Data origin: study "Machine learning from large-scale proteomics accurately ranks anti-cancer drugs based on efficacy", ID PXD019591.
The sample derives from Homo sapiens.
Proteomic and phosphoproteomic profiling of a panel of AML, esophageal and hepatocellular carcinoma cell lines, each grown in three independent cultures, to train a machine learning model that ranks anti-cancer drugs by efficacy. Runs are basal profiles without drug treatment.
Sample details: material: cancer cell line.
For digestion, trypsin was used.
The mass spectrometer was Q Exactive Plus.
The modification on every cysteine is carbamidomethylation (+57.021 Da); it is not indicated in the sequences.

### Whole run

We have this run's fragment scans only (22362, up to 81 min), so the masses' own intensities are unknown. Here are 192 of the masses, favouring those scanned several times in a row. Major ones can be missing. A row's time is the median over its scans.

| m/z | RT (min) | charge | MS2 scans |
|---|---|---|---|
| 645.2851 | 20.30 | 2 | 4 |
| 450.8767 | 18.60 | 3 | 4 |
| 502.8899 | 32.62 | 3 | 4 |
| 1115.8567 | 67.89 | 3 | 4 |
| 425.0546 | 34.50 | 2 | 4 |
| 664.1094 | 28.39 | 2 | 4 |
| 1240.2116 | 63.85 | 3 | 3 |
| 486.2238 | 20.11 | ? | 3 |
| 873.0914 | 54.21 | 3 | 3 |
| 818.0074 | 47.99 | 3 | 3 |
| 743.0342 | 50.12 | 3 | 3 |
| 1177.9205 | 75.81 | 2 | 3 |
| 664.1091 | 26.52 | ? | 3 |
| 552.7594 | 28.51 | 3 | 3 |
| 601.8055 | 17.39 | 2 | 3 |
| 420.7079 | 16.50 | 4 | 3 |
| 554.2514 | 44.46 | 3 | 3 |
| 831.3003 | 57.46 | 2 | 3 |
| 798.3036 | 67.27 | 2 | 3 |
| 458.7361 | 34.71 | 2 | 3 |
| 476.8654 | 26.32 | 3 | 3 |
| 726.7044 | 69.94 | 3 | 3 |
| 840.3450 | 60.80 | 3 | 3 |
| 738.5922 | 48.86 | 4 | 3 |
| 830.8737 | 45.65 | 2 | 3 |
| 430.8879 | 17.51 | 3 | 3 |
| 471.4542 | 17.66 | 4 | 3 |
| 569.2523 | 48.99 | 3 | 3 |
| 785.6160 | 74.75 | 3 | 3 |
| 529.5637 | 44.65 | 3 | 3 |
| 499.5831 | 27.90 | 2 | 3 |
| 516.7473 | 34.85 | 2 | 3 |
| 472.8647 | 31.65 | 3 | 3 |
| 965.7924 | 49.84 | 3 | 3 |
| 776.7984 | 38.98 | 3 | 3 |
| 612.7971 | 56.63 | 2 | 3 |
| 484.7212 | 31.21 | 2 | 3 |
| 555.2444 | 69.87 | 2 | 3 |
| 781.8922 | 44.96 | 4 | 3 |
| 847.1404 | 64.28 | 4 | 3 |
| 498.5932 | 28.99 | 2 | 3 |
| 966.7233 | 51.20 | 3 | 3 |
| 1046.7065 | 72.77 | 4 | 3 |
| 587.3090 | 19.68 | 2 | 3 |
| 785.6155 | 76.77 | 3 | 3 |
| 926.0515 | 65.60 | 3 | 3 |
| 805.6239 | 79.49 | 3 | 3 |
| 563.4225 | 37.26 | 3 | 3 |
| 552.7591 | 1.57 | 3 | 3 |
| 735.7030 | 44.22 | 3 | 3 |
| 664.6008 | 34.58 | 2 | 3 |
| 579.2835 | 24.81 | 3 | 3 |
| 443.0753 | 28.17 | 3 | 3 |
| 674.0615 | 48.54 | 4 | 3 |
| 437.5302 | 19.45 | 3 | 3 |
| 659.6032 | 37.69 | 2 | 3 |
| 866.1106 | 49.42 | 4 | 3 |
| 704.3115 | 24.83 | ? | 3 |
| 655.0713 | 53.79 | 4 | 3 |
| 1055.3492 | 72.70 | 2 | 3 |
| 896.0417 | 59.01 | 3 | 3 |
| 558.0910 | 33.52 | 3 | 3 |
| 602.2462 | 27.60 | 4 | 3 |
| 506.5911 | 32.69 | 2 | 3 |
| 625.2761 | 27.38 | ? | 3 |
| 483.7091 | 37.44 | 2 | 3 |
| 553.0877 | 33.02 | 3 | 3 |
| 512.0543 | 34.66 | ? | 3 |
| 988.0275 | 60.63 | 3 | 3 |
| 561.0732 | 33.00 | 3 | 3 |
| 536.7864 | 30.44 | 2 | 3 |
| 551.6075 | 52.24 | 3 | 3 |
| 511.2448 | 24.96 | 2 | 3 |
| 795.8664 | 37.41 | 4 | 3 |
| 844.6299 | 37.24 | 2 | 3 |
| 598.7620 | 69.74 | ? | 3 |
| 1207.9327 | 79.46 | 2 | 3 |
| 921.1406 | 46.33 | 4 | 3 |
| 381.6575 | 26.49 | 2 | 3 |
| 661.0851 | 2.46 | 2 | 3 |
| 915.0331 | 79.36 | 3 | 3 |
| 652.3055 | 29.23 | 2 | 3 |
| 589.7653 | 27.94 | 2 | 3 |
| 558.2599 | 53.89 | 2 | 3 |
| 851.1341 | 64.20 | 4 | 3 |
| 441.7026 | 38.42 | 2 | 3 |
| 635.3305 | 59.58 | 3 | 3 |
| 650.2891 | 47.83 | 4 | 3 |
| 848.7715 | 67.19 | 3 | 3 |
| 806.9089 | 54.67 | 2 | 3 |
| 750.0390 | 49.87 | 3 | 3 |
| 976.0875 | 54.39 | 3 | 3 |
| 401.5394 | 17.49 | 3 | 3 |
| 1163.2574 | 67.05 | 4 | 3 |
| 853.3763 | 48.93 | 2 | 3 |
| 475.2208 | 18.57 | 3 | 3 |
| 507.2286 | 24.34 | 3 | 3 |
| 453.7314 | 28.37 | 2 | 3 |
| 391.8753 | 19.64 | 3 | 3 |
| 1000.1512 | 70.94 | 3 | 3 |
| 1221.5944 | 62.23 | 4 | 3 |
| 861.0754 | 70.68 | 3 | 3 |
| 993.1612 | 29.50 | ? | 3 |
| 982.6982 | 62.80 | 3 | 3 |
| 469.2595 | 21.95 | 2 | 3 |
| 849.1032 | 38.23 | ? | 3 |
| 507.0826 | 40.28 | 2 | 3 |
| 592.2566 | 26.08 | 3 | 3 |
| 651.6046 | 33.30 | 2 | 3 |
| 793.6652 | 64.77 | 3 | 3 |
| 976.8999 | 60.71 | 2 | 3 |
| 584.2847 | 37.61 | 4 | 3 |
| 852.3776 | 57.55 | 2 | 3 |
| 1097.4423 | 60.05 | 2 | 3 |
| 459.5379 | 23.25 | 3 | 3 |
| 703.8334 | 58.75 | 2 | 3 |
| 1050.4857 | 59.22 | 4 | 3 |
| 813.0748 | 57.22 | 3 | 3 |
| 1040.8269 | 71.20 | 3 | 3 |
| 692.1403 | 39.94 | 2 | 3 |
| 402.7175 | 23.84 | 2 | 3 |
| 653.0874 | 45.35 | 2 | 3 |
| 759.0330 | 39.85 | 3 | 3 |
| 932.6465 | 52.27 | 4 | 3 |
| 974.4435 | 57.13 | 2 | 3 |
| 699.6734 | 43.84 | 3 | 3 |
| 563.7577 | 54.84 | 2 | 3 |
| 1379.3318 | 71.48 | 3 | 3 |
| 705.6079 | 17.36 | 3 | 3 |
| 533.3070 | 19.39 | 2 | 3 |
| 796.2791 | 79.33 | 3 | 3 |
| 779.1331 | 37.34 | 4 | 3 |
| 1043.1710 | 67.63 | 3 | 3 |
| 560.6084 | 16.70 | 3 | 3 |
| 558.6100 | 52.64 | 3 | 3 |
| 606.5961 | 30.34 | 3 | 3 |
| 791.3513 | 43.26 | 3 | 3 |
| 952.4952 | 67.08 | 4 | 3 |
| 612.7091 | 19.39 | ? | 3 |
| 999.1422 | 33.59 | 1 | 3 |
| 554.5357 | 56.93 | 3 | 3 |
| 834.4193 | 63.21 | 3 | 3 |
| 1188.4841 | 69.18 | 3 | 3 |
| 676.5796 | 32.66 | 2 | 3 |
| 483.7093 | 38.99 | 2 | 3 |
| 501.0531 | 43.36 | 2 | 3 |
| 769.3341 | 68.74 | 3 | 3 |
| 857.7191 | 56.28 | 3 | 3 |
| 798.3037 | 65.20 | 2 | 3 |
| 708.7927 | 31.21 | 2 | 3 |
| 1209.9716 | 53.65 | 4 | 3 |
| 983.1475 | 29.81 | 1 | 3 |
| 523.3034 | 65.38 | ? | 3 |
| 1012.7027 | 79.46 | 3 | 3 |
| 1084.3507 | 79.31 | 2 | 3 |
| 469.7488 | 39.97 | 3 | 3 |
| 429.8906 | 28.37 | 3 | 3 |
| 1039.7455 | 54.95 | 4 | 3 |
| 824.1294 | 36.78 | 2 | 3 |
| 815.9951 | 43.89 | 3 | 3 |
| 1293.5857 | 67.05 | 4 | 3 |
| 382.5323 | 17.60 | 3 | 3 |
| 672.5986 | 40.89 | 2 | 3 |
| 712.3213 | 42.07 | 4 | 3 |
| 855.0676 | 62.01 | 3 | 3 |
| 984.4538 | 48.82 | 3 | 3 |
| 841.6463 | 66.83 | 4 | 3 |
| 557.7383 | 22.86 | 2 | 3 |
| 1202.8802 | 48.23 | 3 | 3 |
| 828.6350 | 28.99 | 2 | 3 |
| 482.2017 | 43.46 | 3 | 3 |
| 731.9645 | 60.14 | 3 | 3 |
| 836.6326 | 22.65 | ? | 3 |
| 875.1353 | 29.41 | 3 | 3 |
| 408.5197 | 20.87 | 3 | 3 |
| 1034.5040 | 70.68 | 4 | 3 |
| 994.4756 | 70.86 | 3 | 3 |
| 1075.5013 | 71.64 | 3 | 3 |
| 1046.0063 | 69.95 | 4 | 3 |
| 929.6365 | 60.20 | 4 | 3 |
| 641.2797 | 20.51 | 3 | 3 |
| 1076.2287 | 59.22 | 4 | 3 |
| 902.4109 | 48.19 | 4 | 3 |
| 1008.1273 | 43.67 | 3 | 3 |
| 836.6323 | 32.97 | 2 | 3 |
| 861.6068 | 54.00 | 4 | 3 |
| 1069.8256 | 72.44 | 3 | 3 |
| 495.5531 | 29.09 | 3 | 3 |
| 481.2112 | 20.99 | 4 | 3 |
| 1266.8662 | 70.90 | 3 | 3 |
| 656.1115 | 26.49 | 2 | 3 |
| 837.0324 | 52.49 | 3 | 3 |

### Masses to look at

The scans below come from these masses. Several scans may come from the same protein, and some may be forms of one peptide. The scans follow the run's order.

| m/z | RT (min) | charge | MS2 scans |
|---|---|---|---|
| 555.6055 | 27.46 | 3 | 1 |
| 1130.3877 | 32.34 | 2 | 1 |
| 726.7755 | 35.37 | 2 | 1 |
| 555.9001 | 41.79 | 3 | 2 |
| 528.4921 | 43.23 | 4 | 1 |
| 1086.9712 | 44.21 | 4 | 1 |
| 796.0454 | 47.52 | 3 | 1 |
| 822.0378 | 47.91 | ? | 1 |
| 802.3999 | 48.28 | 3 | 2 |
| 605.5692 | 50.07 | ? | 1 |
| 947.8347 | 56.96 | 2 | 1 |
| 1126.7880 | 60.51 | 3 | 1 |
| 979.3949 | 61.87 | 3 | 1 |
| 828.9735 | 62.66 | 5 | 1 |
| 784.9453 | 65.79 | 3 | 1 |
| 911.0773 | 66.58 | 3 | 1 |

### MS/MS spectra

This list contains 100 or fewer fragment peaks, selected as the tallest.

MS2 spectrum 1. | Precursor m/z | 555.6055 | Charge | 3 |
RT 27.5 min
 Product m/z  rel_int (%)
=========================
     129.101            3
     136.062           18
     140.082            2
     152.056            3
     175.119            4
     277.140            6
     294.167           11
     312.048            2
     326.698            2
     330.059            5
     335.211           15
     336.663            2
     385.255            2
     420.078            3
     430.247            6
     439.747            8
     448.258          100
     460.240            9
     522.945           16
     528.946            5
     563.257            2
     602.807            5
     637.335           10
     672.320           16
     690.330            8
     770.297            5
Peptide call: not identified

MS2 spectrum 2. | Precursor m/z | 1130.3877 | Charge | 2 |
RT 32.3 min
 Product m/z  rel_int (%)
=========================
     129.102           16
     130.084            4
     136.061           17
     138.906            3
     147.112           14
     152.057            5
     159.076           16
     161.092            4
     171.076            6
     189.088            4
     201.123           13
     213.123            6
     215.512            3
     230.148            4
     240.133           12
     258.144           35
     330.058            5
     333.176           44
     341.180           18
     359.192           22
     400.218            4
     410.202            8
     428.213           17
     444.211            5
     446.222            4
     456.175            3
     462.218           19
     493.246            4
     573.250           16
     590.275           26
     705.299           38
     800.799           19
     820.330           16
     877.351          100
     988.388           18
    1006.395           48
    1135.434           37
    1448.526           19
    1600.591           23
Peptide call: TGVTSTS[+79.9663]DS[+79.9663]EEEGDDQEGEK 0.50 / TGVTST[+79.9663]SDS[+79.9663]EEEGDDQEGEK 0.25 / TGVTST[+79.9663]S[+79.9663]DSEEEGDDQEGEK 0.20
From: PC4 and SFRS1-interacting protein (PSIP1, O75475)
Peak annotations (top candidate):
- 877.351: y8
- 1006.395: y9
- 333.176: y3
- 705.299: y6
- 1135.434: y10
- 258.144: b3
- 590.275: y5
- 359.192: b4
- 462.218: y4
- 1448.526: y13-H3PO4
- 341.180: b4-H2O
- 988.388: y9-H2O
- 428.213: b5-H2O
- 159.076: b2
- 573.250: y5-NH3
- 820.330: y7
- 129.102: y1-H2O
- 147.112: y1
- 201.123: int(VT)
- 240.133: b3-H2O
- 171.076: int(TS-H2O)
- 444.211: y4-H2O
- 230.148: a3
- 446.222: b5
- 161.092: int(TS-CO)
- 189.088: int(TS)
- 130.084: y1-NH3

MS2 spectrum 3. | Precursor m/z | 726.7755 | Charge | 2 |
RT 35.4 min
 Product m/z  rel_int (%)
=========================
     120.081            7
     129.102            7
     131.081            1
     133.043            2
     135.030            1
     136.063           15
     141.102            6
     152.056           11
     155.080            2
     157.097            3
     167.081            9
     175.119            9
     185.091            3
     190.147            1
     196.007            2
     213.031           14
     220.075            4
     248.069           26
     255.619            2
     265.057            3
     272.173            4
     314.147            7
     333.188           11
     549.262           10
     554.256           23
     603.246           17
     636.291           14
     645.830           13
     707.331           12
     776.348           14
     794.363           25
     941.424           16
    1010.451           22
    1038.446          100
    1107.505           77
Peptide call: SCPS[+79.9663]FSASSEGTR 0.98
From: Deoxycytidine kinase (DCK, P27707)
Peak annotations:
- 1107.505: y11-H3PO4
- 248.069: b2
- 794.363: y8
- 554.256: y11-H3PO4^2
- 1010.451: y10-H3PO4
- 603.246: y11^2
- 941.424: y9
- 636.291: y6
- 776.348: y8-H2O
- 707.331: y7
- 333.188: y3
- 549.262: y5
- 175.119: y1
- 120.081: Imm-F
- 220.075: a2
- 265.057: int(PS[+79.9663])
- 133.043: Imm-C(cam)

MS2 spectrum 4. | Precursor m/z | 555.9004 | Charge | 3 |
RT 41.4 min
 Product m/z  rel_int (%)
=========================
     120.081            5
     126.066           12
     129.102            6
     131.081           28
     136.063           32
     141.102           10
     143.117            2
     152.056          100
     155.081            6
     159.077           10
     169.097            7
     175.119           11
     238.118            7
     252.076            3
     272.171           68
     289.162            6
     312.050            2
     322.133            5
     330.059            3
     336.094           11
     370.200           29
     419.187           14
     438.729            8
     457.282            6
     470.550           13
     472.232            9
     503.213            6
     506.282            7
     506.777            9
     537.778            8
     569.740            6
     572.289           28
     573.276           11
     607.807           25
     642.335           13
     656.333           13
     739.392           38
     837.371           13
Peptide call: SAPAS[+79.9663]PTHPGLMS[+79.9663]PR 0.85 / S[+79.9663]APASPTHPGLMS[+79.9663]PR 0.10
From: Forkhead box protein K1 (FOXK1, P85037)
Peak annotations (top candidate):
- 272.171: y2
- 739.392: y7-H3PO4
- 370.200: y7-H3PO4^2
- 131.081: a2
- 419.187: y7^2
- 642.335: y6-H3PO4
- 837.371: y7
- 336.094: int(PAS[+79.9663])
- 175.119: y1
- 141.102: int(AP-CO)
- 159.077: b2
- 472.232: y4-H3PO4
- 537.778: y10-H3PO4^2
- 438.729: y8-H3PO4^2
- 238.118: b3-H2O
- 169.097: int(AP)
- 503.213: y13^3
- 155.081: int(PG)

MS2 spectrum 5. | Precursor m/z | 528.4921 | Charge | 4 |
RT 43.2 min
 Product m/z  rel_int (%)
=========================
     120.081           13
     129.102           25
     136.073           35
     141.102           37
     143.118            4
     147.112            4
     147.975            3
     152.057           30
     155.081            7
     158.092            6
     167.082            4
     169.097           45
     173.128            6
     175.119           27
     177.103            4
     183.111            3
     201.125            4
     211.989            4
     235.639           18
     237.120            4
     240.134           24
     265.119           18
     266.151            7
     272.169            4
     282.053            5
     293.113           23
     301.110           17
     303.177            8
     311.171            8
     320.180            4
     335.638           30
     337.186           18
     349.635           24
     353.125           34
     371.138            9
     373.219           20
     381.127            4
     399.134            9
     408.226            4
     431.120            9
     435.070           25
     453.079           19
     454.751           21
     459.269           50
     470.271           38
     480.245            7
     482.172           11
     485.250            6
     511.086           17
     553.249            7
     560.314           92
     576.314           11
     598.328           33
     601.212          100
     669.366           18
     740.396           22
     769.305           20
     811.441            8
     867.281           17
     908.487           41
Peptide call: [-17.0265]-QRS[+79.9663]PS[+79.9663]PAPAPAPAAAAGPPTR 0.99
From: Splicing factor, arginine/serine-rich 19 (SCAF1, Q9H7N4)
Peak annotations:
- 601.212: b5-H3PO4
- 908.487: y10
- 470.271: y4
- 598.328: y6
- 175.119: y1
- 349.635: b6-H3PO4^2
- 240.134: int(APA)
- 740.396: y8
- 454.751: y10^2
- 373.219: y3
- 769.305: b7-H3PO4
- 669.366: y7
- 337.186: int(PAPA)
- 235.639: y4^2
- 301.110: b5-H3PO4^2
- 867.281: b7
- 311.171: int(APAA)
- 811.441: y9
- 266.151: int(PAP)
- 553.249: b11-H3PO4^2
- 158.092: y1-NH3
- 408.226: int(PAPAA)

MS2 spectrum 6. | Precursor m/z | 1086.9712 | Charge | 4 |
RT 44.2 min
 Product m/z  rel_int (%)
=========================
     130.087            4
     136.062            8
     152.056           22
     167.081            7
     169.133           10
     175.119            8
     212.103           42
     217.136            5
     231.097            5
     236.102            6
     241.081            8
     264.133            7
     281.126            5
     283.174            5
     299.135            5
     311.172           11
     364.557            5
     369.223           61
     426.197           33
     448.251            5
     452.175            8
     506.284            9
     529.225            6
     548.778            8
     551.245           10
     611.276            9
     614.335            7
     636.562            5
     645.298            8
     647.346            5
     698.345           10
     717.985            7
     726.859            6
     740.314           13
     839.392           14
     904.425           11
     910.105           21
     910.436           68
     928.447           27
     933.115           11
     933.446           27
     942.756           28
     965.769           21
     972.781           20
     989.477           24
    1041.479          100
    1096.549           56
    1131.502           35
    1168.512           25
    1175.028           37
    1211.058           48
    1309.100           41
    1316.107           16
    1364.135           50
Peptide call: EEPNVDGQEVAPSS[+79.9663]PPLAAQS[+79.9663]PEGNHGHQEPASTSFHPPR 0.70 / EEPNVDGQEVAPS[+79.9663]SPPLAAQS[+79.9663]PEGNHGHQEPASTSFHPPR 0.20
From: Zinc finger protein 446 (ZNF446, Q9NWS9)
Peak annotations (top candidate):
- 1041.479: y19^2
- 910.436: y8-H2O
- 369.223: y3
- 1096.549: y10
- 1211.058: y23-H3PO4^2
- 212.103: int(PN)
- 426.197: int(PNVD)
- 942.756: y26^3
- 928.447: y8
- 1168.512: b11
- 1316.107: y25-H3PO4^2
- 311.172: int(PNV)
- 551.245: b5-H2O
- 611.276: int(PNVDGQ)
- 506.284: y4
- 452.175: b4-H2O
- 548.778: y10^2
- 175.119: y1
- 241.081: b2-H2O
- 231.097: a2

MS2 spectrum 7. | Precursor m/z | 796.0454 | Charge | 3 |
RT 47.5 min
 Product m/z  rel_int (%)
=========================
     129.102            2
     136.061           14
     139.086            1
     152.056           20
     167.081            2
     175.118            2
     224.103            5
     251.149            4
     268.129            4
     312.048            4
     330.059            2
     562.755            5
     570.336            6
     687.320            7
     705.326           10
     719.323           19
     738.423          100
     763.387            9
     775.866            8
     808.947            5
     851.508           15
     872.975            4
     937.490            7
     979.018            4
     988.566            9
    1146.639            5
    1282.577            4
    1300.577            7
Peptide call: S[+79.9663]PTM[+15.9949]EQAVQTASAHLPAPAAVGR 0.95
From: Protein LSM14 homolog A (LSM14A, Q8ND56)
Peak annotations:
- 738.423: y8
- 719.323: b14-H3PO4^2
- 851.508: y9
- 763.387: p-H3PO4^3
- 988.566: y10
- 775.866: b15-H3PO4^2
- 937.490: y19^2
- 1300.577: b13-H3PO4
- 570.336: y6
- 808.947: y17^2
- 1146.639: y12
- 872.975: y18^2
- 268.129: b3-H3PO4
- 251.149: int(HL)
- 167.081: b2-H3PO4
- 175.118: y1

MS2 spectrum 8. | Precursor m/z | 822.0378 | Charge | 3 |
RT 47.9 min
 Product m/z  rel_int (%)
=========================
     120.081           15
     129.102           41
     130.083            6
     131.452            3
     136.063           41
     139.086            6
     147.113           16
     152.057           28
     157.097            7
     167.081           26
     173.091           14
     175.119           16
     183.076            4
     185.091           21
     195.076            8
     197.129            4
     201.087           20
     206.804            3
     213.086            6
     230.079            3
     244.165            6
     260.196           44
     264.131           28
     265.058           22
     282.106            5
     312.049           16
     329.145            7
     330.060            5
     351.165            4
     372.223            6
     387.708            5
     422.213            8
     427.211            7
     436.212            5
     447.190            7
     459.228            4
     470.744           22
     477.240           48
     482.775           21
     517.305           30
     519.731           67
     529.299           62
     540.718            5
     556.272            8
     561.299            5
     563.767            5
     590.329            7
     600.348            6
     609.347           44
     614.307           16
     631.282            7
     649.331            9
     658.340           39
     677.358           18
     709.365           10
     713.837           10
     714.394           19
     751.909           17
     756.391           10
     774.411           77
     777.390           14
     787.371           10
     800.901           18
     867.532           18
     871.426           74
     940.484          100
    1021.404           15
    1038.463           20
Peptide call: AEADKVYTFTDNAPS[+79.9663]PSIGSASR 0.99
From: Zinc finger protein 608 (ZNF608, Q9ULD9)
Peak annotations:
- 940.484: y10-H3PO4
- 774.411: y8
- 519.731: y10^2
- 477.240: y5
- 470.744: y10-H3PO4^2
- 201.087: b2
- 1038.463: y10
- 677.358: y7
- 614.307: b6
- 175.119: y1
- 120.081: Imm-F
- 777.390: b7
- 173.091: a2
- 713.837: b13^2
- 756.391: y8-H2O
- 422.213: y9-H3PO4^2
- 590.329: y6
- 563.767: b10^2
- 387.708: y8^2
- 459.228: y5-H2O
- 183.076: b2-H2O

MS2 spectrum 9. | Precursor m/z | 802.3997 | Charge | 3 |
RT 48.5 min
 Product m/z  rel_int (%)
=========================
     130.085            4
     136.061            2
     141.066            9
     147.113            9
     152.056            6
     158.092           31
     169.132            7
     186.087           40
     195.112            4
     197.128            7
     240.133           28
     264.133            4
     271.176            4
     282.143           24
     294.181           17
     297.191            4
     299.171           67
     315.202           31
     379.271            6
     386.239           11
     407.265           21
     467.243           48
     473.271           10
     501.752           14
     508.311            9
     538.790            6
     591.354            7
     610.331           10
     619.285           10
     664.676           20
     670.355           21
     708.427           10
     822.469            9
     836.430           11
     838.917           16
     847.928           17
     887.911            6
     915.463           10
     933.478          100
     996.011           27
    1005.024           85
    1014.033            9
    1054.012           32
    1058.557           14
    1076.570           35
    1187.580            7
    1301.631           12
Peptide call: NALPPVLTTVNGQS[+79.9663]PPEHSAPAK 0.99
From: La-related protein 1 (LARP1, Q6PKG0)
Peak annotations:
- 933.478: y9
- 1005.024: y20-H3PO4^2
- 299.171: b3
- 467.243: y9^2
- 186.087: b2
- 1054.012: y20^2
- 158.092: a2
- 315.202: y3
- 240.133: int(APA)
- 282.143: b3-NH3
- 407.265: int(LPPV)
- 294.181: int(PPV)
- 501.752: y10-H3PO4^2
- 1301.631: y13-H3PO4
- 386.239: y4
- 836.430: y8
- 473.271: y5
- 915.463: y9-H2O
- 610.331: y6
- 619.285: int(PPEHSA)
- 508.311: int(PPVLT)
- 147.113: y1
- 197.128: int(PV)
- 1187.580: y12-H3PO4
- 169.132: int(PV-CO)
- 297.191: y3-H2O
- 271.176: a3
- 130.085: y1-NH3
- 195.112: int(PP)

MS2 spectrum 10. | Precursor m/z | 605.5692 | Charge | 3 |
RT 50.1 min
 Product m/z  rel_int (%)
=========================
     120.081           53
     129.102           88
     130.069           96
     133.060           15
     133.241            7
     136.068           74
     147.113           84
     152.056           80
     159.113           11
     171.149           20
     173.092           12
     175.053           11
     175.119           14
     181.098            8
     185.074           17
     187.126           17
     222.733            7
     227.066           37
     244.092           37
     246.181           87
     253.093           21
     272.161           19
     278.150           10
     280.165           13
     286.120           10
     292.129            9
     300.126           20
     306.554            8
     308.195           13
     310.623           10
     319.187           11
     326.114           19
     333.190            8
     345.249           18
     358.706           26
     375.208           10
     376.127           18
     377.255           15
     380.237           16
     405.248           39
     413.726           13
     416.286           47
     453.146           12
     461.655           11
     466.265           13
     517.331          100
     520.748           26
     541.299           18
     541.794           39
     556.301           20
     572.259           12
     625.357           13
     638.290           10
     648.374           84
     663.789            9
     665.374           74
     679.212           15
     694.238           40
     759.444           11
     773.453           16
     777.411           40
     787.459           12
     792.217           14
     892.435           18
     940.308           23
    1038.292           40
Peptide call: [+42.0106]-S[+79.9663]DQDHSMDEMTAVVK 0.85 / [+42.0106]-SDQDHS[+79.9663]MDEMTAVVK 0.15
From: Transcription factor Sp1 (SP1, P08047)
Peak annotations (top candidate):
- 517.331: y5
- 129.102: y1-H2O
- 246.181: y2
- 648.374: y6
- 147.113: y1
- 416.286: y4
- 694.238: b6-H3PO4
- 777.411: y7
- 1038.292: b8
- 227.066: b2-H3PO4
- 940.308: b8-H3PO4
- 272.161: int(TAV)
- 892.435: y8
- 345.249: y3
- 792.217: b6

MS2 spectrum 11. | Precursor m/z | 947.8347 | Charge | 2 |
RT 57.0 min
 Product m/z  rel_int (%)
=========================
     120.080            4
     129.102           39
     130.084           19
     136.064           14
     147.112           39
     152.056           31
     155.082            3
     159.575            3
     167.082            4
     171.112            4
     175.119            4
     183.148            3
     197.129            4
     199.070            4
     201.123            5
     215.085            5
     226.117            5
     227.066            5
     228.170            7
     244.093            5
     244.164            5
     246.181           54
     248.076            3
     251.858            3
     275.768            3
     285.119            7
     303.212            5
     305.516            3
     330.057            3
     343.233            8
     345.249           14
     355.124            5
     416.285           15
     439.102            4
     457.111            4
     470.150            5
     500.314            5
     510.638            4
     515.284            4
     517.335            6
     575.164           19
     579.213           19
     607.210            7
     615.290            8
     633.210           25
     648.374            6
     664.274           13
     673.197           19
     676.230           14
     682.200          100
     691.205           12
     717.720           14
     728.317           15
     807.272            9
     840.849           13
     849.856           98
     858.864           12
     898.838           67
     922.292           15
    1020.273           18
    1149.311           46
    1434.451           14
Compared with scan 10, this peptide measures about 79.97 Da heavier. The peaks in common include that scan's y1, y2, y3, y4, y5 and y6.
Peptide call: [+42.0106]-S[+79.9663]DQDHS[+79.9663]MDEMTAVVK 0.99
From: Transcription factor Sp1 (SP1, P08047)
Peak annotations:
- 898.838: p-H3PO4^2
- 246.181: y2
- 1149.311: b9-H3PO4
- 129.102: y1-H2O
- 147.112: y1
- 575.164: b9-H3PO4^2
- 130.084: y1-NH3
- 1020.273: b8-H3PO4
- 416.285: y4
- 345.249: y3
- 664.274: y11^2
- 691.205: b11-H3PO4^2
- 615.290: y11-H3PO4^2
- 228.170: y2-H2O
- 607.210: b5-H3PO4
- 648.374: y6
- 517.335: y5
- 227.066: b2-H3PO4
- 470.150: b4-H3PO4
- 355.124: b3-H3PO4
- 510.638: b8-H3PO4^2

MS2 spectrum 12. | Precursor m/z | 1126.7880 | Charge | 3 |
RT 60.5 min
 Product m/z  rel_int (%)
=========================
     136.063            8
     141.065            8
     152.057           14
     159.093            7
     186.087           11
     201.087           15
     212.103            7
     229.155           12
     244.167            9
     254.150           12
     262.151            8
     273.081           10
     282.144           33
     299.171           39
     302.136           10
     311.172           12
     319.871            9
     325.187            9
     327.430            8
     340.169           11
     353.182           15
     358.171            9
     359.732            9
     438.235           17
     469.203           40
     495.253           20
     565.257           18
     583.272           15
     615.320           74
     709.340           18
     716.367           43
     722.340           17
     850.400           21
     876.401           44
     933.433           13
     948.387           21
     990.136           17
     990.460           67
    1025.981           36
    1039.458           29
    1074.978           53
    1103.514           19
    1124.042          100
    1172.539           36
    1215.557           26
Peptide call: QGLAETAS[+79.9663]PVAVS[+79.9663]LRS[+79.9663]DGS[+79.9663]ENLCTPQQSR 0.60 / QGLAET[+79.9663]AS[+79.9663]PVAVS[+79.9663]LRS[+79.9663]DGSENLCTPQQSR 0.10 / QGLAET[+79.9663]AS[+79.9663]PVAVS[+79.9663]LRSDGS[+79.9663]ENLCTPQQSR 0.05 / QGLAET[+79.9663]AS[+79.9663]PVAVSLRS[+79.9663]DGS[+79.9663]ENLCTPQQSR 0.05
From: Pericentriolar material 1 protein (PCM1, Q15154), if the peptide is right
Peak annotations (top candidate):
- 615.320: y5
- 876.401: y7
- 716.367: y6
- 299.171: b3
- 282.144: b3-NH3
- 353.182: b4-NH3
- 583.272: b6-NH3
- 186.087: b2
- 302.136: int(AET)
- 262.151: y2

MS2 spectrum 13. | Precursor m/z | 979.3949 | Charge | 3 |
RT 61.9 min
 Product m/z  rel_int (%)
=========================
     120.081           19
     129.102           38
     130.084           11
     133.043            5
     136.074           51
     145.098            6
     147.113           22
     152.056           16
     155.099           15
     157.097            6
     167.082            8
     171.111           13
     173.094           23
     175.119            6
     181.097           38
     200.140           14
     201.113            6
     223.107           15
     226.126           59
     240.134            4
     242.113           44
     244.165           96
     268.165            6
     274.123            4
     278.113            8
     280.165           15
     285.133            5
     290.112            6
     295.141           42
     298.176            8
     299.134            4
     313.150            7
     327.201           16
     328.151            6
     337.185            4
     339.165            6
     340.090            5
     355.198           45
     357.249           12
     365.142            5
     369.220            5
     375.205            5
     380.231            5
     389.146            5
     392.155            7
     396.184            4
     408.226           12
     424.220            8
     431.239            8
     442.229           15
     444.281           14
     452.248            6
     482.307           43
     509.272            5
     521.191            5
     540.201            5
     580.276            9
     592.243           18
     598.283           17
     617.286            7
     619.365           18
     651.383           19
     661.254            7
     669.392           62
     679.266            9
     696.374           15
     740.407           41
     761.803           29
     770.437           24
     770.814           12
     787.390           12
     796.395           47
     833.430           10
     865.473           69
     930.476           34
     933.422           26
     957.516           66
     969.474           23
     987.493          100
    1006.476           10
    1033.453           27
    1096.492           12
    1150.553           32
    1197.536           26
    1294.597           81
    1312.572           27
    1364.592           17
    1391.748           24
Peptide call: TAS[+79.9663]ISSS[+79.9663]PSEGT[+79.9663]PTVGSYGCTPQSLPK 0.30 / TAS[+79.9663]ISSS[+79.9663]PS[+79.9663]EGTPTVGSYGCTPQSLPK 0.30 / TAS[+79.9663]ISS[+79.9663]S[+79.9663]PSEGTPTVGSYGCTPQSLPK 0.20
From: La-related protein 1 (LARP1, Q6PKG0), if the peptide is right
Peak annotations (top candidate):
- 987.493: y9
- 244.165: y2
- 1294.597: y12
- 669.392: y6
- 136.074: Imm-Y
- 796.395: y15^2
- 355.198: b4-H3PO4
- 242.113: b3-H3PO4
- 295.141: int(PQS-H2O)
- 129.102: y1-H2O
- 930.476: y8
- 1150.553: y10
- 770.437: y7
- 969.474: y9-H2O
- 173.094: b2
- 147.113: y1
- 651.383: y6-H2O
- 442.229: b5-H3PO4
- 280.165: int(PTV-H2O)
- 444.281: y4
- 357.249: y3
- 787.390: y15-H2O^2
- 130.084: y1-NH3
- 298.176: int(PTV)
- 313.150: int(PQS)
- 145.098: a2
- 157.097: int(VG)
- 133.043: Imm-C(cam)
- 540.201: b5
- 365.142: int(GSYG)
- 340.090: b3

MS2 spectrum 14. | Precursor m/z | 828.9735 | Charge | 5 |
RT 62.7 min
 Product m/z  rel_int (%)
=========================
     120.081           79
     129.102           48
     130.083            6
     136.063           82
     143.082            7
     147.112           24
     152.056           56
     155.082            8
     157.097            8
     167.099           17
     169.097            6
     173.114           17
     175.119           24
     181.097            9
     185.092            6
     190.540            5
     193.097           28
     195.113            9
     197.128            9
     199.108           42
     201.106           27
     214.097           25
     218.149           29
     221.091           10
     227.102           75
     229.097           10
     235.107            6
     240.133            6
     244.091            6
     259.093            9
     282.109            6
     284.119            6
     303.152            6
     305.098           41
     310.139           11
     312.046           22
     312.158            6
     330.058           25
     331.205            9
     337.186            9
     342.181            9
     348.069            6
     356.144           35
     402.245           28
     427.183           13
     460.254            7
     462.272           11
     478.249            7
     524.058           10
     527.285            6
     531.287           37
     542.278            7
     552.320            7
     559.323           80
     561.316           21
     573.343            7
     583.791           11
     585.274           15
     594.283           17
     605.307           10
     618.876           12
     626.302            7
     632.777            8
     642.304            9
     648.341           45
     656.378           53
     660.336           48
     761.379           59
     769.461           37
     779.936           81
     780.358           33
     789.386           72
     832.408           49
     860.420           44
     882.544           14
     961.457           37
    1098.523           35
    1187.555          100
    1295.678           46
Peptide call: AAPPPPALT[+79.9663]PDSQTVDSSCKT[+79.9663]PEVSFLPEEATEEAGVR 0.15 / AAPPPPALT[+79.9663]PDS[+79.9663]QTVDSSCKTPEVSFLPEEATEEAGVR 0.10 / AAPPPPALT[+79.9663]PDSQTVDS[+79.9663]SCKTPEVSFLPEEATEEAGVR 0.10 / AAPPPPALT[+79.9663]PDSQTVDSS[+79.9663]CKTPEVSFLPEEATEEAGVR 0.10
From: Splicing factor, arginine/serine-rich 19 (SCAF1, Q9H7N4), if the peptide is right
Peak annotations (top candidate):
- 1187.555: y11
- 120.081: Imm-F
- 761.379: y7
- 832.408: y8
- 660.336: y6
- 531.287: b6
- 961.457: y9
- 356.144: int(PEE)
- 402.245: y4
- 175.119: y1
- 594.283: y11^2
- 585.274: y11-H2O^2
- 427.183: int(PEEA)
- 642.304: y12-NH3^2
- 331.205: y3
- 337.186: b4
- 460.254: int(PPPPA)
- 143.082: b2
- 240.133: b3

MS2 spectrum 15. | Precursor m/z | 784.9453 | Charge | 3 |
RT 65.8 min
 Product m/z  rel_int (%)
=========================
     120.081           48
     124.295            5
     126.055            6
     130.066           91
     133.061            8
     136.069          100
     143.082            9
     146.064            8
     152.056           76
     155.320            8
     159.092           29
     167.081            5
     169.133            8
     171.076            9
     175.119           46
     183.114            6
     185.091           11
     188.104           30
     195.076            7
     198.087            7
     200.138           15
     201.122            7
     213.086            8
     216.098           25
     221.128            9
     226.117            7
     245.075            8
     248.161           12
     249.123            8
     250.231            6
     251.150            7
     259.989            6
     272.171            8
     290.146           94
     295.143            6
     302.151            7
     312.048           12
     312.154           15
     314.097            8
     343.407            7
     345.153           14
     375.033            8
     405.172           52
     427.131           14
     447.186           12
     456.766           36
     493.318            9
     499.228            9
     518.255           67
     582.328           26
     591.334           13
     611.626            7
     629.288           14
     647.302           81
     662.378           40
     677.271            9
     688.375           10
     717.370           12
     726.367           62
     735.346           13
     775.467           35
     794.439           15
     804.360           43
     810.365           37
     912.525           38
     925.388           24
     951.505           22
Peptide call: NTFTAWS[+79.9663]DEES[+79.9663]DYEIDDR 0.80 / NTFT[+79.9663]AWSDEES[+79.9663]DYEIDDR 0.05
From: La-related protein 1 (LARP1, Q6PKG0)
Peak annotations (top candidate):
- 290.146: y2
- 647.302: y5
- 518.255: y4
- 405.172: y3
- 120.081: Imm-F
- 175.119: y1
- 810.365: y6
- 188.104: a2
- 159.092: Imm-W
- 216.098: b2
- 925.388: y7
- 345.153: b3-H2O
- 629.288: y5-H2O
- 447.186: b4-NH3
- 198.087: b2-H2O

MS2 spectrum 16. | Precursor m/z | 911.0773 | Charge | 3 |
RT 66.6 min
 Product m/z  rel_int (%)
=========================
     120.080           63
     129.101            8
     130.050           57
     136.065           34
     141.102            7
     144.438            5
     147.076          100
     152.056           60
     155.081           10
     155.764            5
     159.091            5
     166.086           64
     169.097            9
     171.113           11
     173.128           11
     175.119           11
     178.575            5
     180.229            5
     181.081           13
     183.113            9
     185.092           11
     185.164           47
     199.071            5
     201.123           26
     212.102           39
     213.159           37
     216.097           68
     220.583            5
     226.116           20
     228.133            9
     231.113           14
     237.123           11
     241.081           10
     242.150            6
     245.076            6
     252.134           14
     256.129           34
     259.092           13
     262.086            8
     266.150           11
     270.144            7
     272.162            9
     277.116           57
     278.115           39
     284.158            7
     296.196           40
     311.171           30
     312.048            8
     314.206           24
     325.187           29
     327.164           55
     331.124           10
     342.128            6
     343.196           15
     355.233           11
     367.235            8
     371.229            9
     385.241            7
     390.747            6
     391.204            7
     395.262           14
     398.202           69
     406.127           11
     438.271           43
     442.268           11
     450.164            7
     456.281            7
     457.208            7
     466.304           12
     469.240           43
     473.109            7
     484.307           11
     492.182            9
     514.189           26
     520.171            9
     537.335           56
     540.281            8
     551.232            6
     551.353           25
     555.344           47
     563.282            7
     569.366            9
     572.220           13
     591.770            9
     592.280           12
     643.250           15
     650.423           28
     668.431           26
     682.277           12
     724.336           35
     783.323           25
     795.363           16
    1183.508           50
Peptide call: IVTVAAISQDS[+79.9663]NPATPNVSTNM[+15.9949]EEF 0.45 / IVTVAAISQDSNPAT[+79.9663]PNVSTNM[+15.9949]EEF 0.25 / IVTVAAIS[+79.9663]QDSNPATPNVSTNM[+15.9949]EEF 0.10 / IVTVAAISQDSNPATPNVS[+79.9663]TNM[+15.9949]EEF 0.05
From: Transcription factor Sp4 (SP4, Q02446)
Peak annotations (top candidate):
- 398.202: int(PNVS)
- 166.086: y1
- 120.080: Imm-F
- 277.116: y2-H2O
- 537.335: b6-H2O
- 1183.508: y10
- 185.164: a2
- 555.344: b6
- 296.196: b3-H2O
- 213.159: b2
- 311.171: int(PNV)
- 650.423: b7-H2O
- 668.431: b7
- 314.206: b3
- 343.196: int(TVAA)
- 395.262: b4-H2O
- 252.134: int(PAT-H2O)
- 466.304: b5-H2O
- 484.307: b5
- 406.127: int(M[+15.9949]EE)
- 355.233: int(VAAI)
- 331.124: int(SQD)
- 371.229: int(VTVA)
- 272.162: int(TVA)
- 520.171: int(NM[+15.9949]EE)
- 270.144: int(PAT)
- 450.164: int(STNM[+15.9949])
- 242.150: int(VAA)

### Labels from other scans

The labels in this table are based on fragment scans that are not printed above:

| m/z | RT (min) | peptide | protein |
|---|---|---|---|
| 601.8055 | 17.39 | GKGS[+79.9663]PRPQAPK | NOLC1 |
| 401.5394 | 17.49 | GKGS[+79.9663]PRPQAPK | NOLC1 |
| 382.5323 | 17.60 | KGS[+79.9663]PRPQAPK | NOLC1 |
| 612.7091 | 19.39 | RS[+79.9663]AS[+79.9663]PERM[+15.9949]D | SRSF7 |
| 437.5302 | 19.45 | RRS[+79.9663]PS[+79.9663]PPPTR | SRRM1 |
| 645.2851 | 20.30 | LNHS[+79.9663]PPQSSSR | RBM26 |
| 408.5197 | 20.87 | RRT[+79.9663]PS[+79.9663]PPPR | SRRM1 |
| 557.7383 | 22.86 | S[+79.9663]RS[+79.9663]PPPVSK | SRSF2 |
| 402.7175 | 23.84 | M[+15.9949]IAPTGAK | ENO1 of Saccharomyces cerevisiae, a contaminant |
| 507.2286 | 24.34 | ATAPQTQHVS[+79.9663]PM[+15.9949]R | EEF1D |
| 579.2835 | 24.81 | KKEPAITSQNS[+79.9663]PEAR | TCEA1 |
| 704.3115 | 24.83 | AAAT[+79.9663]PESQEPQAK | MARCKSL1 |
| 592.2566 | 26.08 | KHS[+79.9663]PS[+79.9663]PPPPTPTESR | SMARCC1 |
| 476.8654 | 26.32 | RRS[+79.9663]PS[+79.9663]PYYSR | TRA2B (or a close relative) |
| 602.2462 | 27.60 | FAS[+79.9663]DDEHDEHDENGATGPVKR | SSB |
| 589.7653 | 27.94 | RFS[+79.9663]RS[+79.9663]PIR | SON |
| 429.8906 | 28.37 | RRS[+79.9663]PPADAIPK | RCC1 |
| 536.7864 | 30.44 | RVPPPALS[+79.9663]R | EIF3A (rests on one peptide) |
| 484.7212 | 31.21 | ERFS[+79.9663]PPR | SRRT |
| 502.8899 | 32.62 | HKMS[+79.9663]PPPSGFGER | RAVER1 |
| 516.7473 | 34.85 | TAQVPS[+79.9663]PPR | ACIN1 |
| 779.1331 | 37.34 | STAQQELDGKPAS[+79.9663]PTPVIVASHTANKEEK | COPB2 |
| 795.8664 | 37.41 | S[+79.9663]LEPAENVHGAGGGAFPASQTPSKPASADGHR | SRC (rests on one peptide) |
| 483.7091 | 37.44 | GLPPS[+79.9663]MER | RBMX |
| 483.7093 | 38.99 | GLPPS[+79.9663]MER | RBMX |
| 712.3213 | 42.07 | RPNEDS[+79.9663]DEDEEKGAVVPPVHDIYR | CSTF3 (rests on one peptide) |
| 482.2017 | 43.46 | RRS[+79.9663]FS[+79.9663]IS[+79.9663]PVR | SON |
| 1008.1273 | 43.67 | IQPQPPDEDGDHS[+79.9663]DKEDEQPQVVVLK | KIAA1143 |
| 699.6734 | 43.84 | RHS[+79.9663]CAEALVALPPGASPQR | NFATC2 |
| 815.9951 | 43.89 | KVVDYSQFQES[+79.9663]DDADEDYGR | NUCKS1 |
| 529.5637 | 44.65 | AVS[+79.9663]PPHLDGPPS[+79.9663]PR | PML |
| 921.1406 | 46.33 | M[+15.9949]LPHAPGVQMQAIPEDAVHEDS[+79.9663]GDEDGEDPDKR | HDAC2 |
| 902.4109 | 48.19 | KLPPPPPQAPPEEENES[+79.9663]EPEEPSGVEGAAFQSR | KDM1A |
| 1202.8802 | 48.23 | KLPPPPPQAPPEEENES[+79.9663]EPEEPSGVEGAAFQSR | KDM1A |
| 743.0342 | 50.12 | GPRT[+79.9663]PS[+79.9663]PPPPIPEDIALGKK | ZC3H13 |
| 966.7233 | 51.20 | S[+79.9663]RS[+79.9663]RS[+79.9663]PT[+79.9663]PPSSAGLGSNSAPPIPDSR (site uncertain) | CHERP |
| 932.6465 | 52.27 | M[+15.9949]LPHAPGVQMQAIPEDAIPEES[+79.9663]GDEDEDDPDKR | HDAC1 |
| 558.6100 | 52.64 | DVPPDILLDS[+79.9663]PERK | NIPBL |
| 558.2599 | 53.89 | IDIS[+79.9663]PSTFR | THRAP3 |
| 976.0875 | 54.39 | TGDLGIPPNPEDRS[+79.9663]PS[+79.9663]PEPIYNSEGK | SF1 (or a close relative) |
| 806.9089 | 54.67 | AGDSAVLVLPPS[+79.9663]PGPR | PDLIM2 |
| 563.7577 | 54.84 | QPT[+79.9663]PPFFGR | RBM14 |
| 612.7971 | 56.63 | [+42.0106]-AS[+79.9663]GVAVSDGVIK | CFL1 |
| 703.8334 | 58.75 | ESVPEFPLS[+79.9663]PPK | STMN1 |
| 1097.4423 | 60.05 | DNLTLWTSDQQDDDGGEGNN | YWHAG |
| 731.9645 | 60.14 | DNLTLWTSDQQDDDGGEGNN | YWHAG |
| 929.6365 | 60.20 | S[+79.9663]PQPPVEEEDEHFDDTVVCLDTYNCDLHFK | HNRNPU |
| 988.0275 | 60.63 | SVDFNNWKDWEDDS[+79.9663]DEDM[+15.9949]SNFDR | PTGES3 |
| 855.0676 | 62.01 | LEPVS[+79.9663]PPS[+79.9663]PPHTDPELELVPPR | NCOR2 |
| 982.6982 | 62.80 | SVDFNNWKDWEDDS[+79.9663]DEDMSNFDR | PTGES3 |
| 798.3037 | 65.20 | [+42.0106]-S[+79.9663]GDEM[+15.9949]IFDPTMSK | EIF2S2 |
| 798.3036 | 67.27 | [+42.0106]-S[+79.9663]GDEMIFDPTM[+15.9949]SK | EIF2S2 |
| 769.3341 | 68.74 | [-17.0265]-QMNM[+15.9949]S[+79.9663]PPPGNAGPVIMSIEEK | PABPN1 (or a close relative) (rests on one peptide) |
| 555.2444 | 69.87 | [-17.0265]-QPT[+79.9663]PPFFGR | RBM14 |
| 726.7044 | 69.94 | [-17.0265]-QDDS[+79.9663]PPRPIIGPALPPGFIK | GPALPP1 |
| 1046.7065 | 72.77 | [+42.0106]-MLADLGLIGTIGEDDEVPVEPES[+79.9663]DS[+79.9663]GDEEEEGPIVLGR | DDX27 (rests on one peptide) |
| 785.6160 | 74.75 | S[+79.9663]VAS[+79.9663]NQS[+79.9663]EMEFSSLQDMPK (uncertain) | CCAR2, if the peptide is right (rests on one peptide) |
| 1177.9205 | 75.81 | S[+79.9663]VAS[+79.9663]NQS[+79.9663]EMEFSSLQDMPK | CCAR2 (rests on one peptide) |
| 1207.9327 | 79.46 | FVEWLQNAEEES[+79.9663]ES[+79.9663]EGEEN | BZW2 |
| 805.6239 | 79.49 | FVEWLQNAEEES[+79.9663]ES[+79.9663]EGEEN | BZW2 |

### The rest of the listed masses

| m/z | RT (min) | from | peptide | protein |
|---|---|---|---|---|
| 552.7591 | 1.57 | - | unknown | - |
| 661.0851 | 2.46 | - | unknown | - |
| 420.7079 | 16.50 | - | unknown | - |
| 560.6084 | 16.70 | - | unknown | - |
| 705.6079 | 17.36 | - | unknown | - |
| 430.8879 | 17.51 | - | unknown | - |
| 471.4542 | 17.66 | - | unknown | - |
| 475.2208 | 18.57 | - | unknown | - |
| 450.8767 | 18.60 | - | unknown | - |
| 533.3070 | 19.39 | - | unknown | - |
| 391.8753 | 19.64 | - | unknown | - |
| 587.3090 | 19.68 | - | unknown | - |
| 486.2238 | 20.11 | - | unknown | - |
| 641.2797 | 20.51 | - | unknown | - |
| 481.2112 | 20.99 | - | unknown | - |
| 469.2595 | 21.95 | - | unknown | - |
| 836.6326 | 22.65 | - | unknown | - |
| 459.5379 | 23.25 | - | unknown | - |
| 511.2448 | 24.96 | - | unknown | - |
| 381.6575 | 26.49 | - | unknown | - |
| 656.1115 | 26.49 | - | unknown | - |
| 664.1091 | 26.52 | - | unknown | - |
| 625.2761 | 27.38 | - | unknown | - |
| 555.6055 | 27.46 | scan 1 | unknown | - |
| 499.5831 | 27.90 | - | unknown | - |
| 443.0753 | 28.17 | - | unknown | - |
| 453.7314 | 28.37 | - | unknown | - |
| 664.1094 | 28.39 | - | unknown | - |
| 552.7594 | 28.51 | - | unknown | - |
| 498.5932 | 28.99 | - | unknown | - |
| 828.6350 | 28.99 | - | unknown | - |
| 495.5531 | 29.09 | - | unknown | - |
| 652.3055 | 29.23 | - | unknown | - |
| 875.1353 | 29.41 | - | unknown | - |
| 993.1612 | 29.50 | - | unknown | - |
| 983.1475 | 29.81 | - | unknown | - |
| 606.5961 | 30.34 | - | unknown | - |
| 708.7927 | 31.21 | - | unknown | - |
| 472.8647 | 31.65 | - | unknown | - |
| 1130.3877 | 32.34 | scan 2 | TGVTSTS[+79.9663]DS[+79.9663]EEEGDDQEGEK (site uncertain) | PSIP1 |
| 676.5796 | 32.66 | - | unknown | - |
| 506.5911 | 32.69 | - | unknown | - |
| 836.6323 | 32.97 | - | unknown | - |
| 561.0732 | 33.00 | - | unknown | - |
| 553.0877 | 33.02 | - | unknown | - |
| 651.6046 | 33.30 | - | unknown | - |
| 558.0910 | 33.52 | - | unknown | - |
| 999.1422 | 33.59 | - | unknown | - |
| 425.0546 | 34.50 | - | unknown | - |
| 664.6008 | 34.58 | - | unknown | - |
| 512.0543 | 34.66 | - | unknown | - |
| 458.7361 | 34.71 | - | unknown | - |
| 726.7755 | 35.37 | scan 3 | SCPS[+79.9663]FSASSEGTR | DCK |
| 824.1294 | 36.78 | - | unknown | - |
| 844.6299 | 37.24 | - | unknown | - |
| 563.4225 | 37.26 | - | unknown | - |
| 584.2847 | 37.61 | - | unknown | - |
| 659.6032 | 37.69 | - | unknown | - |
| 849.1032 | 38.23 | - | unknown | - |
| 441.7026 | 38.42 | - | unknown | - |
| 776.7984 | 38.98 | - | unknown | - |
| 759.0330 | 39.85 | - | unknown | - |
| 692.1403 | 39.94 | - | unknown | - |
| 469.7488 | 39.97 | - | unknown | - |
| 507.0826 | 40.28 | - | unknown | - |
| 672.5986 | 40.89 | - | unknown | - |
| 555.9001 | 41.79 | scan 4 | SAPAS[+79.9663]PTHPGLMS[+79.9663]PR (site uncertain) | FOXK1 |
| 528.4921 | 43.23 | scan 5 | [-17.0265]-QRS[+79.9663]PS[+79.9663]PAPAPAPAAAAGPPTR | SCAF1 |
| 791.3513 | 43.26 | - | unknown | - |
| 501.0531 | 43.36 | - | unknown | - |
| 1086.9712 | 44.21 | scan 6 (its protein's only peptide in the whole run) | EEPNVDGQEVAPSS[+79.9663]PPLAAQS[+79.9663]PEGNHGHQEPASTSFHPPR (site uncertain) | ZNF446 (rests on one peptide) |
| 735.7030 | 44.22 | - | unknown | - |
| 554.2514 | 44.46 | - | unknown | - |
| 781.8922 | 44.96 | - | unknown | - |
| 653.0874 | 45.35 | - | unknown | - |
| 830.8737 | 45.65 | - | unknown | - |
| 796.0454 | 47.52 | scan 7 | S[+79.9663]PTM[+15.9949]EQAVQTASAHLPAPAAVGR | LSM14A |
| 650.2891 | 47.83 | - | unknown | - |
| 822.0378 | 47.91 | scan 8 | AEADKVYTFTDNAPS[+79.9663]PSIGSASR | ZNF608 |
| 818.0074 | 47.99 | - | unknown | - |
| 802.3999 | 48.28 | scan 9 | NALPPVLTTVNGQS[+79.9663]PPEHSAPAK | LARP1 |
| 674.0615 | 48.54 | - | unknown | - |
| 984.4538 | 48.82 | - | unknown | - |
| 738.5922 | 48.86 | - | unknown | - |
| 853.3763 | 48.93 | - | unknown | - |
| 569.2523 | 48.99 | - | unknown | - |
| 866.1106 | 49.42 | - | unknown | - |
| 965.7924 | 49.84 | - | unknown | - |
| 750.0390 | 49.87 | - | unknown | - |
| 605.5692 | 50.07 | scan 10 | [+42.0106]-S[+79.9663]DQDHSMDEMTAVVK (site uncertain) | SP1 |
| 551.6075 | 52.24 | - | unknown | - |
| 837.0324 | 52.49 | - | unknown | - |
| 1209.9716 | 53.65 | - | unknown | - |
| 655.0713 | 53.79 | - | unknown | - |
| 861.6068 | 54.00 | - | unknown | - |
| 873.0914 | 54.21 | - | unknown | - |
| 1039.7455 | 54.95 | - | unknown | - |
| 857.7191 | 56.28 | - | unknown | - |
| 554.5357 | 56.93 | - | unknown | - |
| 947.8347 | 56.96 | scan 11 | [+42.0106]-S[+79.9663]DQDHS[+79.9663]MDEMTAVVK | SP1 |
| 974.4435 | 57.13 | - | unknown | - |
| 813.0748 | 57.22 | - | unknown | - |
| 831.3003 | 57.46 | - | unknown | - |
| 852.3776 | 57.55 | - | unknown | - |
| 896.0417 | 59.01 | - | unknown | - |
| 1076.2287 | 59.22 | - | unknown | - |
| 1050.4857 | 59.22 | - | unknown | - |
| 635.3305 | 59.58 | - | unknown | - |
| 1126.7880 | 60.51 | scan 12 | QGLAETAS[+79.9663]PVAVS[+79.9663]LRS[+79.9663]DGS[+79.9663]ENLCTPQQSR (uncertain) | PCM1, if the peptide is right |
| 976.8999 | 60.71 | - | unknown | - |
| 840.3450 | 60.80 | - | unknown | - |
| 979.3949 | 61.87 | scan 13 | TAS[+79.9663]ISSS[+79.9663]PSEGT[+79.9663]PTVGSYGCTPQSLPK (only a guess) | LARP1, if the peptide is right |
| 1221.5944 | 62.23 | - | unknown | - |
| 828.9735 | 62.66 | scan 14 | AAPPPPALT[+79.9663]PDSQTVDSSCKT[+79.9663]PEVSFLPEEATEEAGVR (only a guess) | SCAF1, if the peptide is right |
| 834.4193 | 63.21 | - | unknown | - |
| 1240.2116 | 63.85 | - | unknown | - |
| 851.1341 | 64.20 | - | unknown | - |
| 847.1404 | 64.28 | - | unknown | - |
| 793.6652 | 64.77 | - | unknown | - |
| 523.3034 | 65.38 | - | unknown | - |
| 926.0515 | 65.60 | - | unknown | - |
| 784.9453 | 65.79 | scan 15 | NTFTAWS[+79.9663]DEES[+79.9663]DYEIDDR (site uncertain) | LARP1 |
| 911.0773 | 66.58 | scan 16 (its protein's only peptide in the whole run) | IVTVAAISQDS[+79.9663]NPATPNVSTNM[+15.9949]EEF (site uncertain) | SP4 (rests on one peptide) |
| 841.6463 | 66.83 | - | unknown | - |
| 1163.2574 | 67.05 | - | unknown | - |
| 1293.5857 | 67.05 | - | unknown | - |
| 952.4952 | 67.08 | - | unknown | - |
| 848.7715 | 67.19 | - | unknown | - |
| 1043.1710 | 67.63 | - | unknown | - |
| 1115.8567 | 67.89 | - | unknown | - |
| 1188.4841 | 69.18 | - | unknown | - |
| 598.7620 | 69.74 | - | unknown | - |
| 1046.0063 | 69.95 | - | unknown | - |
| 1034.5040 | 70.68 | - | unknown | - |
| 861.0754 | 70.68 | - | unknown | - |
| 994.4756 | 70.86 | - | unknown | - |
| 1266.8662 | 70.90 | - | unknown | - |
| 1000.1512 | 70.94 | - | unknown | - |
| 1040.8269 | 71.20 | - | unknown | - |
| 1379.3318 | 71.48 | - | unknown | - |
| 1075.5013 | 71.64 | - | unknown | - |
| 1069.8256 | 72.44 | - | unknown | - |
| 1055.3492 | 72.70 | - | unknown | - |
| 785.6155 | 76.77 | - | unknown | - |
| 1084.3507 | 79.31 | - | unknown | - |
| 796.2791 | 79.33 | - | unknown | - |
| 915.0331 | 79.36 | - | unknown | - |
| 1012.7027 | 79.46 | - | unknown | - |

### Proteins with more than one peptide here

- Scans 9 and 15: 2 peptides of La-related protein 1 (LARP1, Q6PKG0). These scans cover residues 130-152 and 621-638 of its 1096 residues. Scan 13 may belong here too.